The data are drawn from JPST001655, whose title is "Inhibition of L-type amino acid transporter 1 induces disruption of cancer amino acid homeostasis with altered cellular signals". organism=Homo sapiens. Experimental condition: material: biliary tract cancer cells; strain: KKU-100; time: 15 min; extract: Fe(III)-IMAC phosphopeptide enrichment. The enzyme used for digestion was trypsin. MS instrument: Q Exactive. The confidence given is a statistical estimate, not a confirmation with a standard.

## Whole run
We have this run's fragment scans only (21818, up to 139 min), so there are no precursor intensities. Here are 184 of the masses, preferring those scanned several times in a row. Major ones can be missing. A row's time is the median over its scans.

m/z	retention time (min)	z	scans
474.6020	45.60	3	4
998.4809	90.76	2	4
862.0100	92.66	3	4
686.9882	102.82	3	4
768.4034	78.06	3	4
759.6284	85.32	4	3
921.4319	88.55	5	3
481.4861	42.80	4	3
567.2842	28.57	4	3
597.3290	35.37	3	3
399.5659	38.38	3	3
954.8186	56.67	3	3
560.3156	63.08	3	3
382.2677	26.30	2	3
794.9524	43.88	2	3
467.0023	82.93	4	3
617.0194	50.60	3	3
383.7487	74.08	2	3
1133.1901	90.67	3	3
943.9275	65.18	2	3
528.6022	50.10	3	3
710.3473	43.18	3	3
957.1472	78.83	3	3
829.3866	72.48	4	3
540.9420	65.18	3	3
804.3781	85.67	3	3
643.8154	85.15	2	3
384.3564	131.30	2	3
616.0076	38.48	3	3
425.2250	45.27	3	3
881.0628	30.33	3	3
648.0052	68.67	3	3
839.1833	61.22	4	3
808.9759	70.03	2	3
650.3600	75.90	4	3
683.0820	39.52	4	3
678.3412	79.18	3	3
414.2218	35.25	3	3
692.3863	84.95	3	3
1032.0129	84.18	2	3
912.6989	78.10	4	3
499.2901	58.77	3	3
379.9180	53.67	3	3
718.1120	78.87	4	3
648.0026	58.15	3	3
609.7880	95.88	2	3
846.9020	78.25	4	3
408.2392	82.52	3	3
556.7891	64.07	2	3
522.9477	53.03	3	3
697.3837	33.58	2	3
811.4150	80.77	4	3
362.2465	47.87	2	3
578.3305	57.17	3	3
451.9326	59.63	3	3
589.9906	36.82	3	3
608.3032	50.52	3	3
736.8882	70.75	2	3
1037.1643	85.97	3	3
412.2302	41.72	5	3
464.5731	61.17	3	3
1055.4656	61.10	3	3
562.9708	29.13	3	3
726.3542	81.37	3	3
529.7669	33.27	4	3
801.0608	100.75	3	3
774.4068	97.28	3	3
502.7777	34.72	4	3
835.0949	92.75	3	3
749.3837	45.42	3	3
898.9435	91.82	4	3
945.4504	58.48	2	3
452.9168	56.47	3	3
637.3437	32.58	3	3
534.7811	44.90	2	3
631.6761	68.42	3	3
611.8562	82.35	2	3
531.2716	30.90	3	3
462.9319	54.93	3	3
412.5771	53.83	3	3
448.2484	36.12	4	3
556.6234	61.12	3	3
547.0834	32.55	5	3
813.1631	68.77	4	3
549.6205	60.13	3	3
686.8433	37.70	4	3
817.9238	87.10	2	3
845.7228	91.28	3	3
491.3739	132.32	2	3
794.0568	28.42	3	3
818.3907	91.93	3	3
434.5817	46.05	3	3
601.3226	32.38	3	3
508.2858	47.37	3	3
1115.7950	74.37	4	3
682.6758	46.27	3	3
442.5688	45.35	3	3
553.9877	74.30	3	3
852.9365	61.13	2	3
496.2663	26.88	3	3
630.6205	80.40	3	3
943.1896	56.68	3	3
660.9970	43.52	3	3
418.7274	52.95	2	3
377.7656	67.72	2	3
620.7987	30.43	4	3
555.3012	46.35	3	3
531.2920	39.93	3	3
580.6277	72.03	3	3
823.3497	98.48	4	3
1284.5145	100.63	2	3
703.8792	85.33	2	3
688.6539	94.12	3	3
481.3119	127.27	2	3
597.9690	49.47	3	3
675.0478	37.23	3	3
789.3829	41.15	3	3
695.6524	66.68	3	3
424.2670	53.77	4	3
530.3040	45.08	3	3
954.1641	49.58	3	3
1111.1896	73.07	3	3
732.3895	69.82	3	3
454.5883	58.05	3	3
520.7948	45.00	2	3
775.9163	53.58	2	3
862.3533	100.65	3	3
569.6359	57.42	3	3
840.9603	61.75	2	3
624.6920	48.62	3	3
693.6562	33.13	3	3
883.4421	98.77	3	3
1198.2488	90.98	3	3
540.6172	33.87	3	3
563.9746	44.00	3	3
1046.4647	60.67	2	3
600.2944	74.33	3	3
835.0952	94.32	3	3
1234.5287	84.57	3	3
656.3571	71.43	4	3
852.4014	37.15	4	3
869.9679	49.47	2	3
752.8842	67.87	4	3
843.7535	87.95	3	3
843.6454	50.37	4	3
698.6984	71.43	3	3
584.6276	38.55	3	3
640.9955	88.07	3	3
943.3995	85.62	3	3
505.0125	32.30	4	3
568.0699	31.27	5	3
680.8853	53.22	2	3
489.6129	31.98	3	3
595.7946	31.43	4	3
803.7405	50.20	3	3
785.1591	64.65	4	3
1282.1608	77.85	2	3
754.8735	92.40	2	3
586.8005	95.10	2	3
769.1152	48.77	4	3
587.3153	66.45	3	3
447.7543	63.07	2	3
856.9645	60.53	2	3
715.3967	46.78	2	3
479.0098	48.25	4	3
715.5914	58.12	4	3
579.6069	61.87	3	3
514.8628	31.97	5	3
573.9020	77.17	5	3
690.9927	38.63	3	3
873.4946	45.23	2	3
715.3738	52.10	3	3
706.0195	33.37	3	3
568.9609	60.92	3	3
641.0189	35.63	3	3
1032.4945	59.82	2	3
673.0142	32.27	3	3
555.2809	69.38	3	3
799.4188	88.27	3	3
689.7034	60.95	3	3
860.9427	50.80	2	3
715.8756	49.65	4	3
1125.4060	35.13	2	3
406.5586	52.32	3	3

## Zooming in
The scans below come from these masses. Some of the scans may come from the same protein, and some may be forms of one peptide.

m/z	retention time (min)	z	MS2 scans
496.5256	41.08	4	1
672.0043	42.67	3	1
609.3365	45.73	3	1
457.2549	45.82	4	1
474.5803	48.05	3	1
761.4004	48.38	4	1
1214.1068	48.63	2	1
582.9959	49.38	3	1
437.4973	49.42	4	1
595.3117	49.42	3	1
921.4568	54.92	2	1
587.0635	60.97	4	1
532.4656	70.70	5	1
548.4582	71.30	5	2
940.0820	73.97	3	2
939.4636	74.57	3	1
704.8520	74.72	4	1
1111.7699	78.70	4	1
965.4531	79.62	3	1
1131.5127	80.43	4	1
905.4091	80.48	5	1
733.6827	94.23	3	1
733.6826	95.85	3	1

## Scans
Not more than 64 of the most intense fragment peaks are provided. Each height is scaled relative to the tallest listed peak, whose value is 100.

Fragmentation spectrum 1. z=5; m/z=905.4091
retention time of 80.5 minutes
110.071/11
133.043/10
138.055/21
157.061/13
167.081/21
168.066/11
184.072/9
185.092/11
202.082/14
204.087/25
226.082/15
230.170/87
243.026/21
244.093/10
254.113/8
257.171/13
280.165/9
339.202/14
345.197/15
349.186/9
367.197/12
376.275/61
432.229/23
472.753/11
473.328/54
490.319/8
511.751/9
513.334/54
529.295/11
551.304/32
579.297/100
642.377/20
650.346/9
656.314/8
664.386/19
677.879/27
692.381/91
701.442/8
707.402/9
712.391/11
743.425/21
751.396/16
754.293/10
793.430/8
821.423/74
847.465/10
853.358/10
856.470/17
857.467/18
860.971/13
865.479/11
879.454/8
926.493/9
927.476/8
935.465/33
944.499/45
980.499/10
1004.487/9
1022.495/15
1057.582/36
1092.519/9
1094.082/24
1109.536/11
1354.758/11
Proposed peptide: (tmt)-DSFIENSSSNC(cam)TS(ph)GS(ph)SK(tmt)PNSPSIS(ph)PSILSNTEHK(tmt)
Confidence: low, 40%
Could also be: (tmt)-DSFIENSSSNC(cam)T(ph)S(ph)GSSK(tmt)PNSPSIS(ph)PSILSNTEHK(tmt) [very low, 25%]; (tmt)-DSFIENSSSNC(cam)T(ph)SGS(ph)SK(tmt)PNSPSIS(ph)PSILSNTEHK(tmt) [very low, 25%]
Source protein: Ataxin-2 (ATXN2, Q99700)
Ion assignments (top candidate): 579.30 b3, 692.38 b4, 230.17 tag ion, 821.42 b5, 376.28 y1, 513.33 y2, 944.50 y6, 1057.58 y7, 935.47 b6, 551.30 a3, 677.88 y10 2+, 432.23 b2, 167.08 int SP-H2O, 743.43 y4, 642.38 y3, 664.39 a4, 857.47 y5, 1022.50 b7, 226.08 int EN-H2O, 345.20 b1, 202.08 int NS, 257.17 y2 2+, 860.97 y14-H3PO4 2+, 712.39 y11-H3PO4 2+, 110.07 immonium H, 472.75 y6 2+, 1354.76 y10, 529.30 y7 2+, 185.09 int SP, 1109.54 b8, 133.04 immonium C(cam), 244.09 int EN, 1004.49 b7-H2O, 184.07 int NS-H2O, 926.49 y6-H2O, 927.48 y6-NH3, 793.43 a5

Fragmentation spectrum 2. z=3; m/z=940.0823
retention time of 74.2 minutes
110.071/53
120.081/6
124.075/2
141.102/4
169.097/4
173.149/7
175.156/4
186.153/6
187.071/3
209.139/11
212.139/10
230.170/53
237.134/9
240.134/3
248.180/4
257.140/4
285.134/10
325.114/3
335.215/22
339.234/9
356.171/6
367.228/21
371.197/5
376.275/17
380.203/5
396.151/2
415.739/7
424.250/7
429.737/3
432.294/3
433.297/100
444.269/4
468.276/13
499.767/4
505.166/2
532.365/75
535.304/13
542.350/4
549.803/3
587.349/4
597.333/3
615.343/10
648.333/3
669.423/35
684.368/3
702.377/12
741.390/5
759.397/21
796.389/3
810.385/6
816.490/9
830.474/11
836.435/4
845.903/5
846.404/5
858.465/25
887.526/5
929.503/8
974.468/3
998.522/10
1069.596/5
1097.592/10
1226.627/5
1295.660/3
Proposed peptide: (tmt)-HTFSGVAS(ph)VES(ph)S(ph)SGEAFHVGK(tmt)
Confidence: very low, 35%
Could also be: (tmt)-HTFSGVAS(ph)VESS(ph)S(ph)GEAFHVGK(tmt) [very low, 30%]; (tmt)-HTFSGVAS(ph)VES(ph)SS(ph)GEAFHVGK(tmt) [very low, 30%]
Source protein: Alpha-2-HS-glycoprotein (AHSG, P12763, Bos taurus), a common contaminant
Ion assignments (top candidate): 433.30 y2, 532.37 y3, 230.17 tag ion, 110.07 immonium H, 669.42 y4, 858.47 b6, 335.22 y4 2+, 759.40 b5, 367.23 b1, 376.28 y1, 468.28 b2, 702.38 b4, 830.47 a6, 209.14 int HV-CO, 285.13 int FH, 998.52 b8-H3PO4, 1097.59 b9-H3PO4, 615.34 b3, 816.49 y5, 339.23 a1, 237.13 int HV, 929.50 b7, 120.08 immonium F, 356.17 int AFH, 1226.63 b10-H3PO4, 887.53 y6, 371.20 b5-H2O 2+, 380.20 b5 2+, 741.39 b5-H2O, 257.14 int FH-CO, 499.77 b8-H3PO4 2+, 587.35 a3, 444.27 y6 2+, 684.37 b4-H2O, 429.74 b6 2+, 597.33 b3-H2O, 187.07 int GE

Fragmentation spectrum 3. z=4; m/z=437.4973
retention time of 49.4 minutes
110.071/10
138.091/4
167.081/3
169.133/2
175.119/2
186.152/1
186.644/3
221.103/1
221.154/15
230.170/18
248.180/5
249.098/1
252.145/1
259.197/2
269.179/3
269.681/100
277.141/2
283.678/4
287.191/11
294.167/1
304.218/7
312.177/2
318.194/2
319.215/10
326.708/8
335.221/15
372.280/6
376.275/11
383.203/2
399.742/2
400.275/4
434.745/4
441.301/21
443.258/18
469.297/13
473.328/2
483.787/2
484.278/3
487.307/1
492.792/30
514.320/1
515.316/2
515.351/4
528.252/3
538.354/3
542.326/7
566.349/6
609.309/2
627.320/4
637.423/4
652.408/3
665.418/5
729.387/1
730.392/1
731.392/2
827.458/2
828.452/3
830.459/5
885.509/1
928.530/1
Proposed peptide: (tmt)-GIS(ph)PVVSEHRK(tmt)
Confidence: high, 99%
Source protein: Ataxin-2 (ATXN2, Q99700)
Ion assignments: 492.79 y6 2+, 443.26 y5 2+, 230.17 tag ion, 335.22 y3 2+, 469.30 b3-H3PO4, 376.28 y1, 287.19 b1, 110.07 immonium H, 326.71 y3-NH3 2+, 542.33 y7 2+, 566.35 b4-H3PO4, 372.28 a2, 665.42 b5-H3PO4, 434.75 y5-NH3 2+, 515.35 y2-NH3, 400.28 b2, 484.28 y6-NH3 2+, 652.41 y3-NH3, 259.20 a1, 399.74 y4 2+, 483.79 y6-H2O 2+, 294.17 int HR, 885.51 y5

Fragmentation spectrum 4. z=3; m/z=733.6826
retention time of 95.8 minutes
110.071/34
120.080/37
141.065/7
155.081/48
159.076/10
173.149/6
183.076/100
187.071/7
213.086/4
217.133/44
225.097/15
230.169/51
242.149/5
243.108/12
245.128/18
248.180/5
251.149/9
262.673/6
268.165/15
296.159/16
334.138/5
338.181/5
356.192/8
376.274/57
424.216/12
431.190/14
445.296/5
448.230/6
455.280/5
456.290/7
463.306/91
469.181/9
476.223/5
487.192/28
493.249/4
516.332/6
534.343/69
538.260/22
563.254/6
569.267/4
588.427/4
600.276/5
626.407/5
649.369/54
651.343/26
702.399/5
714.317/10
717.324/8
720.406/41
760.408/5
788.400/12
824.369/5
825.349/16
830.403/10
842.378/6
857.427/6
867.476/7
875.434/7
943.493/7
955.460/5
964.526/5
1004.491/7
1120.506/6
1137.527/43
Proposed peptide: (ac)-S(ph)AIQNLHSFDPFADASK(tmt)
Confidence: high, 99%
Source protein: Eukaryotic translation initiation factor 1 (EIF1, P41567)
Ion assignments: 183.08 b2-H3PO4, 463.31 y2, 534.34 y3, 376.27 y1, 649.37 y4, 230.17 tag ion, 217.13 int PF-CO, 1137.53 b10-H3PO4, 720.41 y5, 120.08 immonium F, 110.07 immonium H, 487.19 int HSFD, 651.34 b6-H3PO4, 538.26 b5-H3PO4, 245.13 int PF, 296.16 b3-H3PO4, 225.10 int HS, 431.19 int DPFA, 788.40 b7-H3PO4, 424.22 b4-H3PO4, 243.11 int QN, 159.08 int AS, 251.15 int LH, 356.19 int IQN, 141.07 int AS-H2O, 867.48 y6, 875.43 b8-H3PO4, 187.07 int AD, 516.33 y3-H2O, 964.53 y7, 242.15 int IQ, 334.14 int FAD, 702.40 y5-H2O, 338.18 int LHS, 445.30 y2-H2O, 493.25 int QNLH, 569.27 b10-H3PO4 2+, 213.09 int DP

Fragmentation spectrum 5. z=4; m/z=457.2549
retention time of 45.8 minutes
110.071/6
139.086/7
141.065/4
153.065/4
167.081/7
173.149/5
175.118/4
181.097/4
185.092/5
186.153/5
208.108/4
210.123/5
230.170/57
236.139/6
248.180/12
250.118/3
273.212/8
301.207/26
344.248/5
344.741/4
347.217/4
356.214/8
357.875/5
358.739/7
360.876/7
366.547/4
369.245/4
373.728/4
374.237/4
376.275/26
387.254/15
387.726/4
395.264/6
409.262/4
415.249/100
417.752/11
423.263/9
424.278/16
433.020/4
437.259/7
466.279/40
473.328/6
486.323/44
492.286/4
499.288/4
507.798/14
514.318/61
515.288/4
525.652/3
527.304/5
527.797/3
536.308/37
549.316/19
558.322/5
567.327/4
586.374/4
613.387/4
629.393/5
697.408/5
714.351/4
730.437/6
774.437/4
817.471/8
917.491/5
Proposed peptide: (tmt)-ANVVTT(ph)PSTNRK(tmt)
Confidence: high, 98%
Source protein: Isoform 6 of Ankyrin repeat and KH domain-containing protein 1 (ANKHD1, Q8IWZ3-6) (or a close relative)
Ion assignments: 415.25 b2, 514.32 b3, 230.17 tag ion, 486.32 a3, 466.28 y6 2+, 301.21 b1, 376.28 y1, 387.25 a2, 507.80 y7-H3PO4 2+, 417.75 y5 2+, 817.47 y5-NH3, 273.21 a1, 167.08 int PS-H2O, 730.44 y4-NH3, 185.09 int PS, 629.39 y3-NH3, 558.32 y8-H3PO4 2+, 697.41 b5-NH3, 613.39 b4, 374.24 y4 2+

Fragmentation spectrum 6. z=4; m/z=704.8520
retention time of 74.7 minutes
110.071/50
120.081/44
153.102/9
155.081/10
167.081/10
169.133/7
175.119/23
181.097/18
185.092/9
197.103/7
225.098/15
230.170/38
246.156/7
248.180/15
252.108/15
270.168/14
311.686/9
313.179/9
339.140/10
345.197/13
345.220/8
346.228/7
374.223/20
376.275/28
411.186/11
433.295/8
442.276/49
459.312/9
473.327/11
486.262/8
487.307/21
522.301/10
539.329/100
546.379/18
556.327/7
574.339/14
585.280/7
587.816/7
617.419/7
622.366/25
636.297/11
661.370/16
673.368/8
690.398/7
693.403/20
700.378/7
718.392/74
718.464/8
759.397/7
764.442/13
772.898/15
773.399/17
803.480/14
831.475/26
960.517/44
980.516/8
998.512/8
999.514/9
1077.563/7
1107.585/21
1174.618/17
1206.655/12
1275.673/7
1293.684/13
Proposed peptide: (tmt)-GSISSGLEFVSHNPPSEAAT(ph)PPVAR
Confidence: high, 99%
Source protein: Ataxin-2 (ATXN2, Q99700)
Ion assignments: 539.33 y5, 718.39 b6, 110.07 immonium H, 442.28 y4, 960.52 b8, 120.08 immonium F, 230.17 tag ion, 831.48 b7, 622.37 y6-H3PO4, 175.12 y1, 1107.59 b9, 487.31 b3, 374.22 b2, 693.40 y7-H3PO4, 1174.62 y12-H3PO4, 773.40 b13 2+ isotope, 661.37 b5, 225.10 int SH, 252.11 int HN, 772.90 b13 2+, 574.34 b4, 270.17 y5 2+, 803.48 a7, 764.44 y8-H3PO4, 1293.68 b11, 1206.66 b10, 411.19 int PPSE, 522.30 y5-NH3, 167.08 int PS-H2O, 339.14 int SHN, 311.69 y6-H3PO4 2+, 185.09 int PS, 459.31 a3, 980.52 y10-H3PO4, 345.22 y3, 197.10 int SH-CO, 346.23 a2, 587.82 y12-H3PO4 2+, 690.40 a6, 246.16 y2, 556.33 b4-H2O, 1275.67 b11-H2O, 700.38 b6-H2O, 1077.56 y11-H3PO4

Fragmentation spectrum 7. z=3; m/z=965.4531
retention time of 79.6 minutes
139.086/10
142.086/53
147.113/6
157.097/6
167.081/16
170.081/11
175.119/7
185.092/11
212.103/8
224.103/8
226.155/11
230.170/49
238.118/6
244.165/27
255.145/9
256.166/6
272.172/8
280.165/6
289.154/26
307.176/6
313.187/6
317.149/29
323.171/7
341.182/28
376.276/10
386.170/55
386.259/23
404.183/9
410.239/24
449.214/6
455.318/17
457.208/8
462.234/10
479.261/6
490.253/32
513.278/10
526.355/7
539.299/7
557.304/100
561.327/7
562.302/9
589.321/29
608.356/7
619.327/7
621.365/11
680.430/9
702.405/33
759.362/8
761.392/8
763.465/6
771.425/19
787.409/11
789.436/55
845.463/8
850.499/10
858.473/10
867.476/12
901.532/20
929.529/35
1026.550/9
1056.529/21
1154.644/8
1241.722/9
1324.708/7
Proposed peptide: (tmt)-MEVLSPAS(ph)P(ox)GGLSDGNPSLSDPSTPR via the M+1 peak
Confidence: medium, 70%
Source protein: Myb/SANT-like DNA-binding domain-containing protein 2 (MSANTD2, Q6P1R3), if the peptide is right
Ion assignments: 557.30 y5, 789.44 b5, 230.17 tag ion, 702.41 b4, 490.25 b2, 589.32 b3, 341.18 int P(ox)GGL, 1056.53 y10, 771.43 b5-H2O, 1026.55 b8-H3PO4, 255.15 y2-NH3, 759.36 y7, 272.17 y2, 561.33 a3, 175.12 y1

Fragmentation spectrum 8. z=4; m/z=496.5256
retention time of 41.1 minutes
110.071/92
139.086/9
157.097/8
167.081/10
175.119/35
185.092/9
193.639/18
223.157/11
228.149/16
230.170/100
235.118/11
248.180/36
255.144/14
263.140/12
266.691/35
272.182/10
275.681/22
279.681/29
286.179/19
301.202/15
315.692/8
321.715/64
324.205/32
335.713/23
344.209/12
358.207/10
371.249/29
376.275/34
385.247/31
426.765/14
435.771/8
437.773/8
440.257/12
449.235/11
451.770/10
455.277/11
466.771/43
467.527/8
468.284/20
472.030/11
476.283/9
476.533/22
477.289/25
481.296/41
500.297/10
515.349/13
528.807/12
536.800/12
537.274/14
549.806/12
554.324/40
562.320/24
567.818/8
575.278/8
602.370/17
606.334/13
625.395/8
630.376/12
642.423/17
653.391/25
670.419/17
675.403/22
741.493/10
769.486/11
Proposed peptide: (tmt)-RANVVTT(ph)PSTNRK(tmt) via the M+1 peak
Confidence: very low, 25%
Could also be: (tmt)-RANVVT(ph)TPSTNRK(tmt) via the M+1 peak [very low, 20%]; (tmt)-RANVVTTPST(ph)N(deam)RK(tmt) [very low, 15%]
Source protein: Isoform 6 of Ankyrin repeat and KH domain-containing protein 1 (ANKHD1, Q8IWZ3-6) (or a close relative), if the peptide is right
Ion assignments (top candidate): 230.17 tag ion, 554.32 b3-NH3, 266.69 y2 2+, 376.28 y1, 385.25 b5 2+, 477.29 b7-H3PO4 2+, 653.39 b4-NH3, 335.71 b4 2+, 286.18 b3 2+, 193.64 b1 2+, 670.42 b4, 642.42 a4, 426.77 b6-H2O 2+, 515.35 y2-NH3, 769.49 b5, 741.49 a5, 435.77 b6 2+

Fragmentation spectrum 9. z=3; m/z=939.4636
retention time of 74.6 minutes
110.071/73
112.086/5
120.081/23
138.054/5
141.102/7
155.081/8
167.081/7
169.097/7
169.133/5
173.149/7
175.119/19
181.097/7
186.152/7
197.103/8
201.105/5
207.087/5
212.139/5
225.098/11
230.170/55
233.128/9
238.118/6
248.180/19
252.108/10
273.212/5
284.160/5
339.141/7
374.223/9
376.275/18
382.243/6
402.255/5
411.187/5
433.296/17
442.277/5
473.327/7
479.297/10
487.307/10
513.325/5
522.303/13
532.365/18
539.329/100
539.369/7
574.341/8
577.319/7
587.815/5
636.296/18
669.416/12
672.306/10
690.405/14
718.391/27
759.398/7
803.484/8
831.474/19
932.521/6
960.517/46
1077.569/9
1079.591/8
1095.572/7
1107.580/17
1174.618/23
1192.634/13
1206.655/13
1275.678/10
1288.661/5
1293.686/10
Same neutral mass as scan 6, in a different charge state and at about the same time. The peaks in common include scan 6's b7, b8, b9, b10, b11, y1, y4 and y5.
Proposed peptide: (tmt)-GSISSGLEFVSHNPPSEAAT(ph)PPVAR
Confidence: medium, 75%
Could also be: (tmt)-GSISSGLEFVSHNPPS(ph)EAATPPVAR [very low, 25%]
Source protein: Ataxin-2 (ATXN2, Q99700)
Ion assignments (top candidate): 539.33 y5, 110.07 immonium H, 230.17 tag ion, 960.52 b8, 718.39 b6, 1174.62 y12-H3PO4, 120.08 immonium F, 175.12 y1, 831.47 b7, 1107.58 b9, 522.30 y5-NH3, 1206.66 b10, 225.10 int SH, 1275.68 b11-H2O, 1293.69 b11, 252.11 int HN, 487.31 b3, 374.22 b2, 1077.57 y11-H3PO4, 1079.59 a9, 803.48 a7, 574.34 b4, 197.10 int SH-CO, 339.14 int SHN, 932.52 a8, 411.19 int PPSE, 442.28 y4, 587.82 y12-H3PO4 2+, 112.09 immonium R-NH3, 1288.66 y13-H3PO4, 207.09 int SH-H2O

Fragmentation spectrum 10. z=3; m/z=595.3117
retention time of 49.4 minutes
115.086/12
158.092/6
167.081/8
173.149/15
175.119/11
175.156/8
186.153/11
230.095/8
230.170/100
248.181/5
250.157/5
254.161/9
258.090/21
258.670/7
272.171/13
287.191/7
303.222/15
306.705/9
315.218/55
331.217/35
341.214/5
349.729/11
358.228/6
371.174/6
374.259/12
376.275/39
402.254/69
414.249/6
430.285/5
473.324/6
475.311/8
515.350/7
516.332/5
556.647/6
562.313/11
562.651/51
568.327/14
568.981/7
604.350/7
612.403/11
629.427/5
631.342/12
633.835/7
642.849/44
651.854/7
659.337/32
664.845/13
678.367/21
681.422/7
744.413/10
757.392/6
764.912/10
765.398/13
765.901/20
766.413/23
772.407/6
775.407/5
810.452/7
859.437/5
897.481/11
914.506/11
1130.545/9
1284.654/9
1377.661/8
Proposed peptide: (tmt)-TAPC(cam)ISES(ph)PRK(tmt)
Confidence: high, 99%
Source protein: GAS2-like protein 3 (GAS2L3, Q86XJ1)
Ion assignments: 230.17 tag ion, 402.25 b2, 315.22 y3 2+, 562.65 parent-H3PO4 3+, 642.85 y9-H3PO4 2+, 376.28 y1, 331.22 b1, 659.34 b4, 678.37 y10-H3PO4 2+, 258.09 int PC(cam), 303.22 a1, 631.34 a4, 374.26 a2, 612.40 y3-NH3, 349.73 y4-H3PO4 2+, 254.16 int PR, 306.71 y3-NH3 2+, 230.10 int PC(cam)-CO, 515.35 y2-NH3, 414.25 y5-H3PO4 2+, 371.17 int PC(cam)I, 629.43 y3

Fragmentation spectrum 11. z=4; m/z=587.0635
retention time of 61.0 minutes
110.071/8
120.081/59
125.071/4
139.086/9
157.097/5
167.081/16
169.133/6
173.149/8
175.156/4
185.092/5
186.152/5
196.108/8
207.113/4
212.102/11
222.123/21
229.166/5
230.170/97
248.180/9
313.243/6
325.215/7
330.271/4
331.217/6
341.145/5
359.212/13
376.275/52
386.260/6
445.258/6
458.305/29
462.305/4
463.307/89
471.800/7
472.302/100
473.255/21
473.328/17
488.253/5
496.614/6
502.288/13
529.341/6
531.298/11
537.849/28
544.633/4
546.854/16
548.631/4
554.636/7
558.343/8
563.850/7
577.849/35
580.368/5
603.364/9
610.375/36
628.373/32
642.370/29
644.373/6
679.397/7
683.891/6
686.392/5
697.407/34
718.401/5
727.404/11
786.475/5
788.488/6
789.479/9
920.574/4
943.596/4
Proposed peptide: (tmt)-ENIK(tmt)PNET(ph)SPSFSK(tmt)
Confidence: low, 55%
Could also be: (tmt)-ENIK(tmt)PNETS(ph)PSFSK(tmt) [low, 45%]
Source protein: Ataxin-2 (ATXN2, Q99700)
Ion assignments (top candidate): 472.30 b4 2+, 230.17 tag ion, 463.31 y2, 120.08 immonium F, 376.28 y1, 610.38 y3, 577.85 b6 2+, 697.41 y4, 642.37 b7 2+, 473.26 b2, 167.08 int SP-H2O, 359.21 b1, 727.40 b9-H3PO4 2+, 212.10 int PN, 558.34 a3, 679.40 y4-H2O, 683.89 b8-H3PO4 2+, 445.26 a2, 331.22 a1, 157.10 int SP-CO, 341.15 int PNE, 185.09 int SP, 943.60 b4

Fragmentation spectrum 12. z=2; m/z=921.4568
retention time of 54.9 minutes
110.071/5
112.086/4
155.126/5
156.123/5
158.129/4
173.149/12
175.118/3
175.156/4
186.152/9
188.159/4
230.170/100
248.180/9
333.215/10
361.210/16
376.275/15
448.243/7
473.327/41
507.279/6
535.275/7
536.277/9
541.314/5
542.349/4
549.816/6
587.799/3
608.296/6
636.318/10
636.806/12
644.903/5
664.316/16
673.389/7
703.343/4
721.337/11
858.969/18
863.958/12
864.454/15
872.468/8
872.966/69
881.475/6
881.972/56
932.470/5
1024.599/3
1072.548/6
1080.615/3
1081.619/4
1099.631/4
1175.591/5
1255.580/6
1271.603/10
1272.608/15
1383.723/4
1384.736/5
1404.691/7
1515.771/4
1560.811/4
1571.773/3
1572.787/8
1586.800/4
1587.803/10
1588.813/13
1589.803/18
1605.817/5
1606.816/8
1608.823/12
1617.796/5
Proposed peptide: (tmt)-MSSEGPPRMS(ph)PK(tmt)
Confidence: high, 99%
Source protein: Ataxin-2 (ATXN2, Q99700)
Ion assignments: 230.17 tag ion, 473.33 y2, 664.32 b4, 361.21 b1, 1272.61 b10-H3PO4 isotope, 376.28 y1, 721.34 b5, 333.22 a1, 1271.60 b10-H3PO4, 636.32 a4, 536.28 b8 2+, 872.47 parent-H3PO4 2+, 448.24 b2, 673.39 y4-H3PO4, 535.28 b3, 507.28 a3, 1384.74 y11-H3PO4 isotope, 112.09 immonium R-NH3, 1081.62 y8-H3PO4 isotope, 542.35 y3-H3PO4, 1383.72 y11-H3PO4, 1080.62 y8-H3PO4

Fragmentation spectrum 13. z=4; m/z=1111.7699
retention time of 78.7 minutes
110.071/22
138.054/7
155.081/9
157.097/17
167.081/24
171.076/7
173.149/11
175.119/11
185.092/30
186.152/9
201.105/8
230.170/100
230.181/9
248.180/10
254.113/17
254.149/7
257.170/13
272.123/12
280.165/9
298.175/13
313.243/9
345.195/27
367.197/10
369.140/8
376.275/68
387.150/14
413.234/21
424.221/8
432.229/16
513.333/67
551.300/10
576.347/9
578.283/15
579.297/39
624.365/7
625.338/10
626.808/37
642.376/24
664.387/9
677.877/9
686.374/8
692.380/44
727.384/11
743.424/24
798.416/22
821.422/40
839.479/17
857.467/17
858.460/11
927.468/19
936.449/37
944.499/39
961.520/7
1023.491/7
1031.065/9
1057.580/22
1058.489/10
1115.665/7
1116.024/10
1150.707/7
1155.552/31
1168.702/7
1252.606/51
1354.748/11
Proposed peptide: (tmt)-DSFIEN(deam)S(ph)S(ph)SNC(cam)TSGSSK(tmt)PNSPSISPSILSNTEHK(tmt)
Confidence: very low, 20%
Could also be: (tmt)-DSFIENS(ph)SSNC(cam)TSGSSK(tmt)PNS(ph)PSISPSILSNTEHK(tmt) via the M+1 peak [very low, 10%]; (tmt)-DSFIENS(ph)SSNC(cam)TSGSSK(tmt)PNSPSIS(ph)PSILSNTEHK(tmt) via the M+1 peak [very low, 10%]
Source protein: Ataxin-2 (ATXN2, Q99700), if the peptide is right
Ion assignments (top candidate): 230.17 tag ion, 376.28 y1, 513.33 y2, 692.38 b4, 821.42 b5, 944.50 y6, 579.30 b3, 936.45 b6, 185.09 int SP, 345.20 b1, 642.38 y3, 743.42 y4, 167.08 int SP-H2O, 110.07 immonium H, 1057.58 y7, 927.47 y6-NH3, 157.10 int SP-CO, 254.11 int SPS-H2O, 857.47 y5, 432.23 b2, 257.17 y2 2+, 298.18 int PSI, 272.12 int SPS, 1354.75 y10, 551.30 a3, 677.88 y10 2+, 280.17 int PSI-H2O, 664.39 a4, 624.37 y3-H2O

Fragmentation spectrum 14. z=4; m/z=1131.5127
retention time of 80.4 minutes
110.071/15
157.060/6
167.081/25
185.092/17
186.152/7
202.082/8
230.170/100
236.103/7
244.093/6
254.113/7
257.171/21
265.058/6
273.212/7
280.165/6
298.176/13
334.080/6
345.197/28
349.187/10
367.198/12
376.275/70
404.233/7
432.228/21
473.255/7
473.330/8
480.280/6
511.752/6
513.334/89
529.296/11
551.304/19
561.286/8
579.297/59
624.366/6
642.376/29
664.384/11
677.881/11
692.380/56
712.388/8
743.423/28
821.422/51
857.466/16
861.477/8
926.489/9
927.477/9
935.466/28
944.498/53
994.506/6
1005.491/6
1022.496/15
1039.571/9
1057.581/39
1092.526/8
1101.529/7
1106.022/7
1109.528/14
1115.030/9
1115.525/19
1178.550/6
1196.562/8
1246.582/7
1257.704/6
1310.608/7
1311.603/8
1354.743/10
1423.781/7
Proposed peptide: (tmt)-DSFIENSSSNC(cam)TS(ph)GS(ph)SK(tmt)PNSPSIS(ph)PSILSNTEHK(tmt)
Confidence: very low, 35%
Could also be: (tmt)-DSFIENSSSNC(cam)T(ph)S(ph)GSSK(tmt)PNSPSIS(ph)PSILSNTEHK(tmt) [very low, 25%]; (tmt)-DSFIENSSSNC(cam)T(ph)SGS(ph)SK(tmt)PNSPSIS(ph)PSILSNTEHK(tmt) [very low, 25%]
Source protein: Ataxin-2 (ATXN2, Q99700)
Ion assignments (top candidate): 230.17 tag ion, 513.33 y2, 376.28 y1, 579.30 b3, 692.38 b4, 944.50 y6, 821.42 b5, 1057.58 y7, 642.38 y3, 935.47 b6, 345.20 b1, 743.42 y4, 167.08 int SP-H2O, 432.23 b2, 257.17 y2 2+, 551.30 a3, 185.09 int SP, 857.47 y5, 110.07 immonium H, 1022.50 b7, 1109.53 b8, 298.18 int PSI, 529.30 y7 2+, 664.38 a4, 677.88 y10 2+, 1354.74 y10, 926.49 y6-H2O, 1039.57 y7-H2O, 927.48 y6-NH3, 561.29 b3-H2O, 202.08 int NS, 1196.56 b9, 1311.60 b10 isotope, 712.39 y11-H3PO4 2+, 1310.61 b10, 404.23 a2, 1423.78 y11-H3PO4, 265.06 int S(ph)P, 1257.70 y9, 244.09 int EN, 1178.55 b9-H2O, 280.17 int PSI-H2O, 624.37 y3-H2O, 994.51 a7

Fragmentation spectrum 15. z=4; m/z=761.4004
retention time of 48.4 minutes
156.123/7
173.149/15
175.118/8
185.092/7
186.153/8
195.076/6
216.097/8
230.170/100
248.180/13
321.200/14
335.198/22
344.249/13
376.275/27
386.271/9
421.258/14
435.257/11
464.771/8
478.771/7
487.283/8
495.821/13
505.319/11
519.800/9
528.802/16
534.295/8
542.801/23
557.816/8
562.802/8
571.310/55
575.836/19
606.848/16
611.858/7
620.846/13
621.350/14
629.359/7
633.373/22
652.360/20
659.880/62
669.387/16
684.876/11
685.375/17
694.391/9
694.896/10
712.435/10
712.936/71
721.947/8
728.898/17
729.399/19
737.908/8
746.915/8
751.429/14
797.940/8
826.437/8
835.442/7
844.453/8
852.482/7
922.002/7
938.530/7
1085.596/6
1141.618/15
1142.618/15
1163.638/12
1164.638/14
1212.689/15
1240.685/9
Proposed peptide: (tmt)-RGPEVTSQGVQTSS(ph)PAC(cam)K(tmt)QEK(tmt) via the M+1 peak
Confidence: fairly high, 95%
Source protein: Ataxin-2 (ATXN2, Q99700)
Ion assignments: 230.17 tag ion, 659.88 y7 2+, 571.31 b9 2+, 376.28 y1, 542.80 b8 2+, 335.20 b4 2+, 633.37 y3, 652.36 b4-NH3, 575.84 y5 2+, 685.38 b11 2+ isotope, 669.39 b4, 1212.69 a10, 1142.62 b9 isotope, 1141.62 b9, 621.35 b10 2+ isotope, 751.43 b5-NH3, 620.85 b10 2+, 495.82 y4 2+, 435.26 b6 2+, 684.88 b11 2+, 505.32 y2, 694.90 y8-H3PO4 2+ isotope, 1240.69 b10, 386.27 b1, 694.39 y8-H3PO4 2+, 562.80 b9-NH3 2+, 737.91 y9-H3PO4 2+, 216.10 int SQ, 938.53 b7-H2O, 478.77 b7 2+, 852.48 b6-NH3

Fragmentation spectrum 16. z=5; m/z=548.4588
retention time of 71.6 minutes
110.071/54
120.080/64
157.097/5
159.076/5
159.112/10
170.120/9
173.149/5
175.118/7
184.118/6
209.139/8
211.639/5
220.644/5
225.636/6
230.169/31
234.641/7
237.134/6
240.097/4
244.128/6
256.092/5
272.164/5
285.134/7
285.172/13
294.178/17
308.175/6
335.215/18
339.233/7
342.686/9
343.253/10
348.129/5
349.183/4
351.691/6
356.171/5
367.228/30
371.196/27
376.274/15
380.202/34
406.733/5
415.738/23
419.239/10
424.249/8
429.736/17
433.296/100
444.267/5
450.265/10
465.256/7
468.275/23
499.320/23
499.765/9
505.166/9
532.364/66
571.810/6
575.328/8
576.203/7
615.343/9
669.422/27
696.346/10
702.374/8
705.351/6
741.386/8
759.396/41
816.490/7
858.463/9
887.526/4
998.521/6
Proposed peptide: (tmt)-HTFSGVAS(ph)VESSS(ph)GEAFHVGK(tmt)
Confidence: low, 55%
Could also be: (tmt)-HTFSGVAS(ph)VES(ph)SSGEAFHVGK(tmt) [very low, 15%]; (tmt)-HTFSGVAS(ph)VESS(ph)SGEAFHVGK(tmt) [very low, 10%]; (tmt)-HTFSGVASVESS(ph)S(ph)GEAFHVGK(tmt) [very low, 10%]
Source protein: Alpha-2-HS-glycoprotein (AHSG, P12763, Bos taurus), a common contaminant
Ion assignments (top candidate): 433.30 y2, 532.36 y3, 120.08 immonium F, 110.07 immonium H, 759.40 b5, 380.20 b5 2+, 230.17 tag ion, 367.23 b1, 371.20 b5-H2O 2+, 669.42 y4, 468.28 b2, 335.22 y4 2+, 429.74 b6 2+, 376.27 y1, 450.27 b2-H2O, 342.69 b4-H2O 2+, 615.34 b3, 499.77 b8-H3PO4 2+, 858.46 b6, 741.39 b5-H2O, 209.14 int HV-CO, 702.37 b4, 339.23 a1, 816.49 y5, 234.64 b2 2+, 285.13 int FH, 465.26 b7 2+, 351.69 b4 2+, 308.18 b3 2+, 571.81 y9-H3PO4 2+, 244.13 int SGV, 184.12 b1 2+, 237.13 int HV, 225.64 b2-H2O 2+, 998.52 b8-H3PO4, 157.10 int GV, 444.27 y6 2+, 356.17 int AFH, 887.53 y6

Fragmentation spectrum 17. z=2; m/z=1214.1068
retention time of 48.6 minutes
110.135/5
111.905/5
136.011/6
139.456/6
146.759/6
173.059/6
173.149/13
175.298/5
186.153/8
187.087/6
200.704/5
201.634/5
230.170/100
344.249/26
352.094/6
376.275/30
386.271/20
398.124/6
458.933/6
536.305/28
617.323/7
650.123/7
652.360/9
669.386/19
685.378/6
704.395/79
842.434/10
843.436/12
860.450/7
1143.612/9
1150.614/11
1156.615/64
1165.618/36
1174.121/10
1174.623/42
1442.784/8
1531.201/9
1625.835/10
Proposed peptide: (tmt)-RGPEVTSQGVQTSS(ph)PAC(cam)K(tmt)
Confidence: medium, 70%
Could also be: (tmt)-RGPEVTSQGVQTS(ph)SPAC(cam)K(tmt) [very low, 10%]
Source protein: Ataxin-2 (ATXN2, Q99700), if the peptide is right
Ion assignments (top candidate): 230.17 tag ion, 704.40 y4, 376.28 y1, 536.31 y2, 386.27 b1, 669.39 b4, 1625.84 b14-H3PO4, 652.36 b4-NH3, 860.45 y6-H3PO4

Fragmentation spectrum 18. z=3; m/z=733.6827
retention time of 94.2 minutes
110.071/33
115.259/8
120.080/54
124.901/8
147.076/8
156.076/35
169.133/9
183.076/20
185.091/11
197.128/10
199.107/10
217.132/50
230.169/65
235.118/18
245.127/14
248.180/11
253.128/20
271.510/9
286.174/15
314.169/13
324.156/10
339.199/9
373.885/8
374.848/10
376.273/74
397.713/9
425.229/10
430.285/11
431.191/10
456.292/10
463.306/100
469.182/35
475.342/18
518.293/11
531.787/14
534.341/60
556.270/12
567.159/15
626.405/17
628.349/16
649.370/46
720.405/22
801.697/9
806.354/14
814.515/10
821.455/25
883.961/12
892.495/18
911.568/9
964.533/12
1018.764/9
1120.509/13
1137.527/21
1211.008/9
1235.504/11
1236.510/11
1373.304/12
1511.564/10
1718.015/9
Same precursor as scan 4, but 2 min earlier. A modification may sit on another residue here, which would move the fragments between the two sites. The peaks in common include that scan's y1, y2, y3, y4, y5 and y7.
Proposed peptide: (ac)-SAIQNLHS(ph)FDPFADASK(tmt)
Confidence: high, 99%
Source protein: Eukaryotic translation initiation factor 1 (EIF1, P41567)
Ion assignments: 463.31 y2, 376.27 y1, 230.17 tag ion, 534.34 y3, 120.08 immonium F, 217.13 int PF-CO, 649.37 y4, 110.07 immonium H, 720.41 y5, 1137.53 b10-H3PO4, 183.08 b2-H2O, 286.17 a3, 567.16 int HS(ph)FD, 245.13 int PF, 314.17 b3, 556.27 b5, 964.53 y7, 1236.51 b10 isotope, 1235.50 b10, 431.19 int DPFA

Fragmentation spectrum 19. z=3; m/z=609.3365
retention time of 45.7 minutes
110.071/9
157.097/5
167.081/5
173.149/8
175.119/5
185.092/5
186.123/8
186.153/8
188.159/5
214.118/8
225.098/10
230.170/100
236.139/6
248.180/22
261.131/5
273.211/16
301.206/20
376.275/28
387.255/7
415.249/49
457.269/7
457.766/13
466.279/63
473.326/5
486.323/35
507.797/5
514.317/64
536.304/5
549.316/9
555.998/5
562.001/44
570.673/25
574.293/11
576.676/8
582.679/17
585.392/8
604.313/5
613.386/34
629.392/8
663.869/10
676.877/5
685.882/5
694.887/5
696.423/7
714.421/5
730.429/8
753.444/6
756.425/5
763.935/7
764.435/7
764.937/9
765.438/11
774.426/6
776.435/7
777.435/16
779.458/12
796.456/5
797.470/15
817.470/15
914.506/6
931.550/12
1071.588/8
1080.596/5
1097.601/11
The same neutral mass as scan 5, in a different charge state and at about the same time. Shared peaks include scan 5's b1, b2, b3, b4, y1 and y6 2+.
Proposed peptide: (tmt)-ANVVTT(ph)PSTNRK(tmt)
Confidence: fairly high, 95%
Source protein: Isoform 6 of Ankyrin repeat and KH domain-containing protein 1 (ANKHD1, Q8IWZ3-6) (or a close relative)
Ion assignments: 230.17 tag ion, 514.32 b3, 466.28 y6 2+, 415.25 b2, 486.32 a3, 613.39 b4, 376.28 y1, 301.21 b1, 273.21 a1, 817.47 y5-NH3, 797.47 b6-H3PO4, 457.77 y6-NH3 2+, 931.55 y6, 186.12 int NV-CO, 576.68 parent-H3PO4 3+, 629.39 y3-NH3, 214.12 int NV, 585.39 a4, 387.26 a2, 696.42 b5-H2O, 457.27 y6-H2O 2+, 167.08 int PS-H2O, 676.88 b11-H3PO4 2+, 157.10 int PS-CO, 507.80 y7-H3PO4 2+, 185.09 int PS

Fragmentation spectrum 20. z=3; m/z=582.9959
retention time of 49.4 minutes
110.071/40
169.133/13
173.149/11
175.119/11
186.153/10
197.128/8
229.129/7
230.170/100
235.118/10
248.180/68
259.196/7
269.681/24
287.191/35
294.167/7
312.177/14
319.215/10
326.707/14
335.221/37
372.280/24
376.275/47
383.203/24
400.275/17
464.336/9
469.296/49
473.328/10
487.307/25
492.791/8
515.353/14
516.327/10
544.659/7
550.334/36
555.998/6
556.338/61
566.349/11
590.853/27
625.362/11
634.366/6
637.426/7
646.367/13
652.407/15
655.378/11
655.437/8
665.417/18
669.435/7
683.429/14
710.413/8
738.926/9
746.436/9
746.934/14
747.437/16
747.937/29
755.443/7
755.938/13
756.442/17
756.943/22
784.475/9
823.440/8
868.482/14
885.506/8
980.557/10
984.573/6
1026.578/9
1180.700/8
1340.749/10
Same neutral mass as scan 3, at another charge and at about the same time. Shared peaks include scan 3's b1, b2, y1, y3 2+, y5 and y6 2+.
Proposed peptide: (tmt)-GIS(ph)PVVSEHRK(tmt)
Confidence: high, 99%
Source protein: Ataxin-2 (ATXN2, Q99700)
Ion assignments: 230.17 tag ion, 469.30 b3-H3PO4, 376.28 y1, 110.07 immonium H, 335.22 y3 2+, 550.33 parent-H3PO4 3+, 287.19 b1, 590.85 y8 2+, 372.28 a2, 665.42 b5-H3PO4, 400.28 b2, 652.41 y3-NH3, 326.71 y3-NH3 2+, 515.35 y2-NH3, 868.48 y5-NH3, 169.13 int PV-CO, 625.36 y9-H3PO4 2+, 566.35 b4-H3PO4, 980.56 b8-H3PO4, 885.51 y5, 197.13 int PV, 492.79 y6 2+, 1180.70 y8, 259.20 a1, 294.17 int HR, 669.44 y3, 984.57 y6

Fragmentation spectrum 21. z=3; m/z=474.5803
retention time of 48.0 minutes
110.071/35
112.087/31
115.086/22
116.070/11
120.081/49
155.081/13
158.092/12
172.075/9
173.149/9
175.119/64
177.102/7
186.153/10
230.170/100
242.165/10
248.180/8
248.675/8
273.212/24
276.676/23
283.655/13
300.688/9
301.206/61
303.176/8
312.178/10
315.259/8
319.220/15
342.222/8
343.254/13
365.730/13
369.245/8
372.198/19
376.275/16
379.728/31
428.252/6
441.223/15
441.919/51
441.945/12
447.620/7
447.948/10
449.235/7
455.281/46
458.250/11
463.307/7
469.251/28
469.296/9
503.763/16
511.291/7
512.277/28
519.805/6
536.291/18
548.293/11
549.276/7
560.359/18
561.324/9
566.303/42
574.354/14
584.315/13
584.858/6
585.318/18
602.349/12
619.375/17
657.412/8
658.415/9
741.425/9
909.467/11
Proposed peptide: (tmt)-APGFRPPS(ph)QR
Confidence: high, 99%
Source protein: Isoform 6 of Ankyrin repeat and KH domain-containing protein 1 (ANKHD1, Q8IWZ3-6) (or a close relative)
Ion assignments: 230.17 tag ion, 175.12 y1, 301.21 b1, 441.92 parent-H3PO4 3+, 120.08 immonium F, 455.28 b3, 566.30 y5-H3PO4, 112.09 immonium R-NH3, 379.73 b5 2+, 469.25 y4-H3PO4, 512.28 y9-H3PO4 2+, 273.21 a1, 372.20 y3-H3PO4, 574.35 a4, 155.08 int PG, 283.66 y5-H3PO4 2+, 158.09 y1-NH3, 602.35 b4, 458.25 int PGFR, 741.43 b5-NH3, 303.18 y2, 511.29 b8-H3PO4 2+, 428.25 b6 2+

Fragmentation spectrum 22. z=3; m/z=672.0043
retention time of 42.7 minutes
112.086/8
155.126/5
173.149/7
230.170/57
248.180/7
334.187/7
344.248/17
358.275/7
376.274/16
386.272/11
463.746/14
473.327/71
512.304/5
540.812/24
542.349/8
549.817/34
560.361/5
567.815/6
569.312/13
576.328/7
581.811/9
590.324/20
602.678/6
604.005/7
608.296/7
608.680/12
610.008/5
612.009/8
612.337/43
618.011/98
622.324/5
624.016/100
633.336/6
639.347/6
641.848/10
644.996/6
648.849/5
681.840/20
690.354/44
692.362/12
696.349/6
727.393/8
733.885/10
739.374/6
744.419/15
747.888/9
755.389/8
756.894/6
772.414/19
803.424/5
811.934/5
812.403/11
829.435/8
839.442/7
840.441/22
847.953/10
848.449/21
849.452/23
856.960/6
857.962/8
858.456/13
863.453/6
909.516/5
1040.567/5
Relative to scan 12, this peptide measures about 172.09 Da heavier. Recurring here: scan 12's y1 and y2. Moved by the same mass, divided by the ion's charge: that scan's b8 2+ to 622.32 (b9 2+ here).
Proposed peptide: (tmt)-RM(ox)SSEGPPRMS(ph)PK(tmt)
Confidence: fairly high, 85%
Could also be: (tmt)-RM(ox)SS(ph)EGPPRMSPK(tmt) [very low, 10%]
Source protein: Ataxin-2 (ATXN2, Q99700)
Ion assignments (top candidate): 473.33 y2, 230.17 tag ion, 690.35 b4-NH3, 540.81 y8-H3PO4 2+, 772.41 b5-CH4SO, 376.27 y1, 692.36 y11-H3PO4 2+, 386.27 b1, 829.44 b6-CH4SO, 542.35 y3-H3PO4, 112.09 immonium R-NH3, 358.28 a1, 639.35 parent-H3PO4 3+, 622.32 b9 2+, 648.85 y10-H3PO4 2+, 512.30 y7-H3PO4 2+

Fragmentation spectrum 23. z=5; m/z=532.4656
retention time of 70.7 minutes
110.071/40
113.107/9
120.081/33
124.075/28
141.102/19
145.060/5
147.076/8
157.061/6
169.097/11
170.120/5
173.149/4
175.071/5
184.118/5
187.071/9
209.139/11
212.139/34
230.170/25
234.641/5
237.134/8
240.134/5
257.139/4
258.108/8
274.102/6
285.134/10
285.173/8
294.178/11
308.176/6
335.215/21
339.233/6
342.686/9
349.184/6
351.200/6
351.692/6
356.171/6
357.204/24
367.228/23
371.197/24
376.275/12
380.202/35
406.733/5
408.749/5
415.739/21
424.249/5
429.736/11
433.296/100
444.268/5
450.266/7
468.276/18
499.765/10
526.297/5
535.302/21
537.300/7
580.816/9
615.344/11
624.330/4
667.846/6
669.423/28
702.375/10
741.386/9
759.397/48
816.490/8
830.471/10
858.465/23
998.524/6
Proposed peptide: (tmt)-HTFSGVAS(ph)VESSSGEAFHVGK(tmt)
Confidence: high, 98%
Source protein: Alpha-2-HS-glycoprotein (AHSG, P12763, Bos taurus), a common contaminant
Ion assignments: 433.30 y2, 759.40 b5, 110.07 immonium H, 380.20 b5 2+, 120.08 immonium F, 669.42 y4, 230.17 tag ion, 371.20 b5-H2O 2+, 367.23 b1, 858.47 b6, 335.22 y4 2+, 468.28 b2, 376.28 y1, 209.14 int HV-CO, 429.74 b6 2+, 615.34 b3, 830.47 a6, 285.13 int FH, 499.77 b8-H3PO4 2+, 702.38 b4, 741.39 b5-H2O, 342.69 b4-H2O 2+, 580.82 y9 2+, 187.07 int GE, 237.13 int HV, 816.49 y5, 147.08 int SS-CO, 258.11 int GEA, 537.30 y8 2+, 450.27 b2-H2O, 351.69 b4 2+, 356.17 int AFH, 667.85 y11 2+, 998.52 b8-H3PO4, 274.10 int SGE, 308.18 b3 2+, 339.23 a1, 157.06 int SS-H2O, 408.75 y5 2+, 145.06 int SG, 444.27 y6 2+, 234.64 b2 2+, 175.07 int SS, 184.12 b1 2+, 257.14 int FH-CO, 624.33 y10 2+

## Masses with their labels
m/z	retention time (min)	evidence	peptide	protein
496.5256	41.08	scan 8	(tmt)-RANVVTT(ph)PSTNRK(tmt) via the M+1 peak (only a guess)	ANKHD1 (or a close relative), if the peptide is right
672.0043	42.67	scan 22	(tmt)-RM(ox)SSEGPPRMS(ph)PK(tmt) (site uncertain)	ATXN2
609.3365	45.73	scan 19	(tmt)-ANVVTT(ph)PSTNRK(tmt)	ANKHD1 (or a close relative)
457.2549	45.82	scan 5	(tmt)-ANVVTT(ph)PSTNRK(tmt)	ANKHD1 (or a close relative)
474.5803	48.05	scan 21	(tmt)-APGFRPPS(ph)QR	ANKHD1 (or a close relative)
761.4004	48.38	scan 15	(tmt)-RGPEVTSQGVQTSS(ph)PAC(cam)K(tmt)QEK(tmt) via the M+1 peak	ATXN2
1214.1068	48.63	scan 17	(tmt)-RGPEVTSQGVQTSS(ph)PAC(cam)K(tmt) (uncertain)	ATXN2, if the peptide is right
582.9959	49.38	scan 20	(tmt)-GIS(ph)PVVSEHRK(tmt)	ATXN2
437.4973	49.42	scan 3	(tmt)-GIS(ph)PVVSEHRK(tmt)	ATXN2
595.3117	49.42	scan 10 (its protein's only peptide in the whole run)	(tmt)-TAPC(cam)ISES(ph)PRK(tmt)	GAS2L3 (rests on one peptide)
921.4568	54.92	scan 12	(tmt)-MSSEGPPRMS(ph)PK(tmt)	ATXN2
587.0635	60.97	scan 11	(tmt)-ENIK(tmt)PNET(ph)SPSFSK(tmt) (site uncertain)	ATXN2
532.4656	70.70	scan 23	(tmt)-HTFSGVAS(ph)VESSSGEAFHVGK(tmt)	AHSG of Bos taurus, a contaminant
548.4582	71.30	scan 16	(tmt)-HTFSGVAS(ph)VESSS(ph)GEAFHVGK(tmt) (site uncertain)	AHSG of Bos taurus, a contaminant
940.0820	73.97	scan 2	(tmt)-HTFSGVAS(ph)VES(ph)S(ph)SGEAFHVGK(tmt) (site uncertain)	AHSG of Bos taurus, a contaminant
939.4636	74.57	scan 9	(tmt)-GSISSGLEFVSHNPPSEAAT(ph)PPVAR (site uncertain)	ATXN2
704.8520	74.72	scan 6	(tmt)-GSISSGLEFVSHNPPSEAAT(ph)PPVAR	ATXN2
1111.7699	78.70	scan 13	(tmt)-DSFIEN(deam)S(ph)S(ph)SNC(cam)TSGSSK(tmt)PNSPSISPSILSNTEHK(tmt) (only a guess)	ATXN2, if the peptide is right
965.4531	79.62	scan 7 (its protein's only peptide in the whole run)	(tmt)-MEVLSPAS(ph)P(ox)GGLSDGNPSLSDPSTPR via the M+1 peak (uncertain)	MSANTD2, if the peptide is right (rests on one peptide)
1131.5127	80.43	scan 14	(tmt)-DSFIENSSSNC(cam)TS(ph)GS(ph)SK(tmt)PNSPSIS(ph)PSILSNTEHK(tmt) (site uncertain)	ATXN2
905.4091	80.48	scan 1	(tmt)-DSFIENSSSNC(cam)TS(ph)GS(ph)SK(tmt)PNSPSIS(ph)PSILSNTEHK(tmt) (site uncertain)	ATXN2
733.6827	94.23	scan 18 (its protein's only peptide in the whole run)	(ac)-SAIQNLHS(ph)FDPFADASK(tmt)	EIF1 (rests on one peptide)
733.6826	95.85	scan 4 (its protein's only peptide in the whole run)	(ac)-S(ph)AIQNLHSFDPFADASK(tmt)	EIF1 (rests on one peptide)

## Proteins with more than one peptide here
- Scans 1, 3, 6, 9, 11, 12, 14, 15, 20 and 22: 7 peptides of Ataxin-2 (ATXN2, Q99700). These scans cover residues 614-626, 641-665, 764-777, 782-792 and 842-896 of its 1313 residues. Scans 13 and 17 may belong here too.
- Scans 5, 19 and 21: 2 peptides of Isoform 6 of Ankyrin repeat and KH domain-containing protein 1 (ANKHD1, Q8IWZ3-6). These scans cover residues 1533-1544 and 2268-2277 of its 2617 residues. Each could also come from a close relative. Scan 8 may belong here too.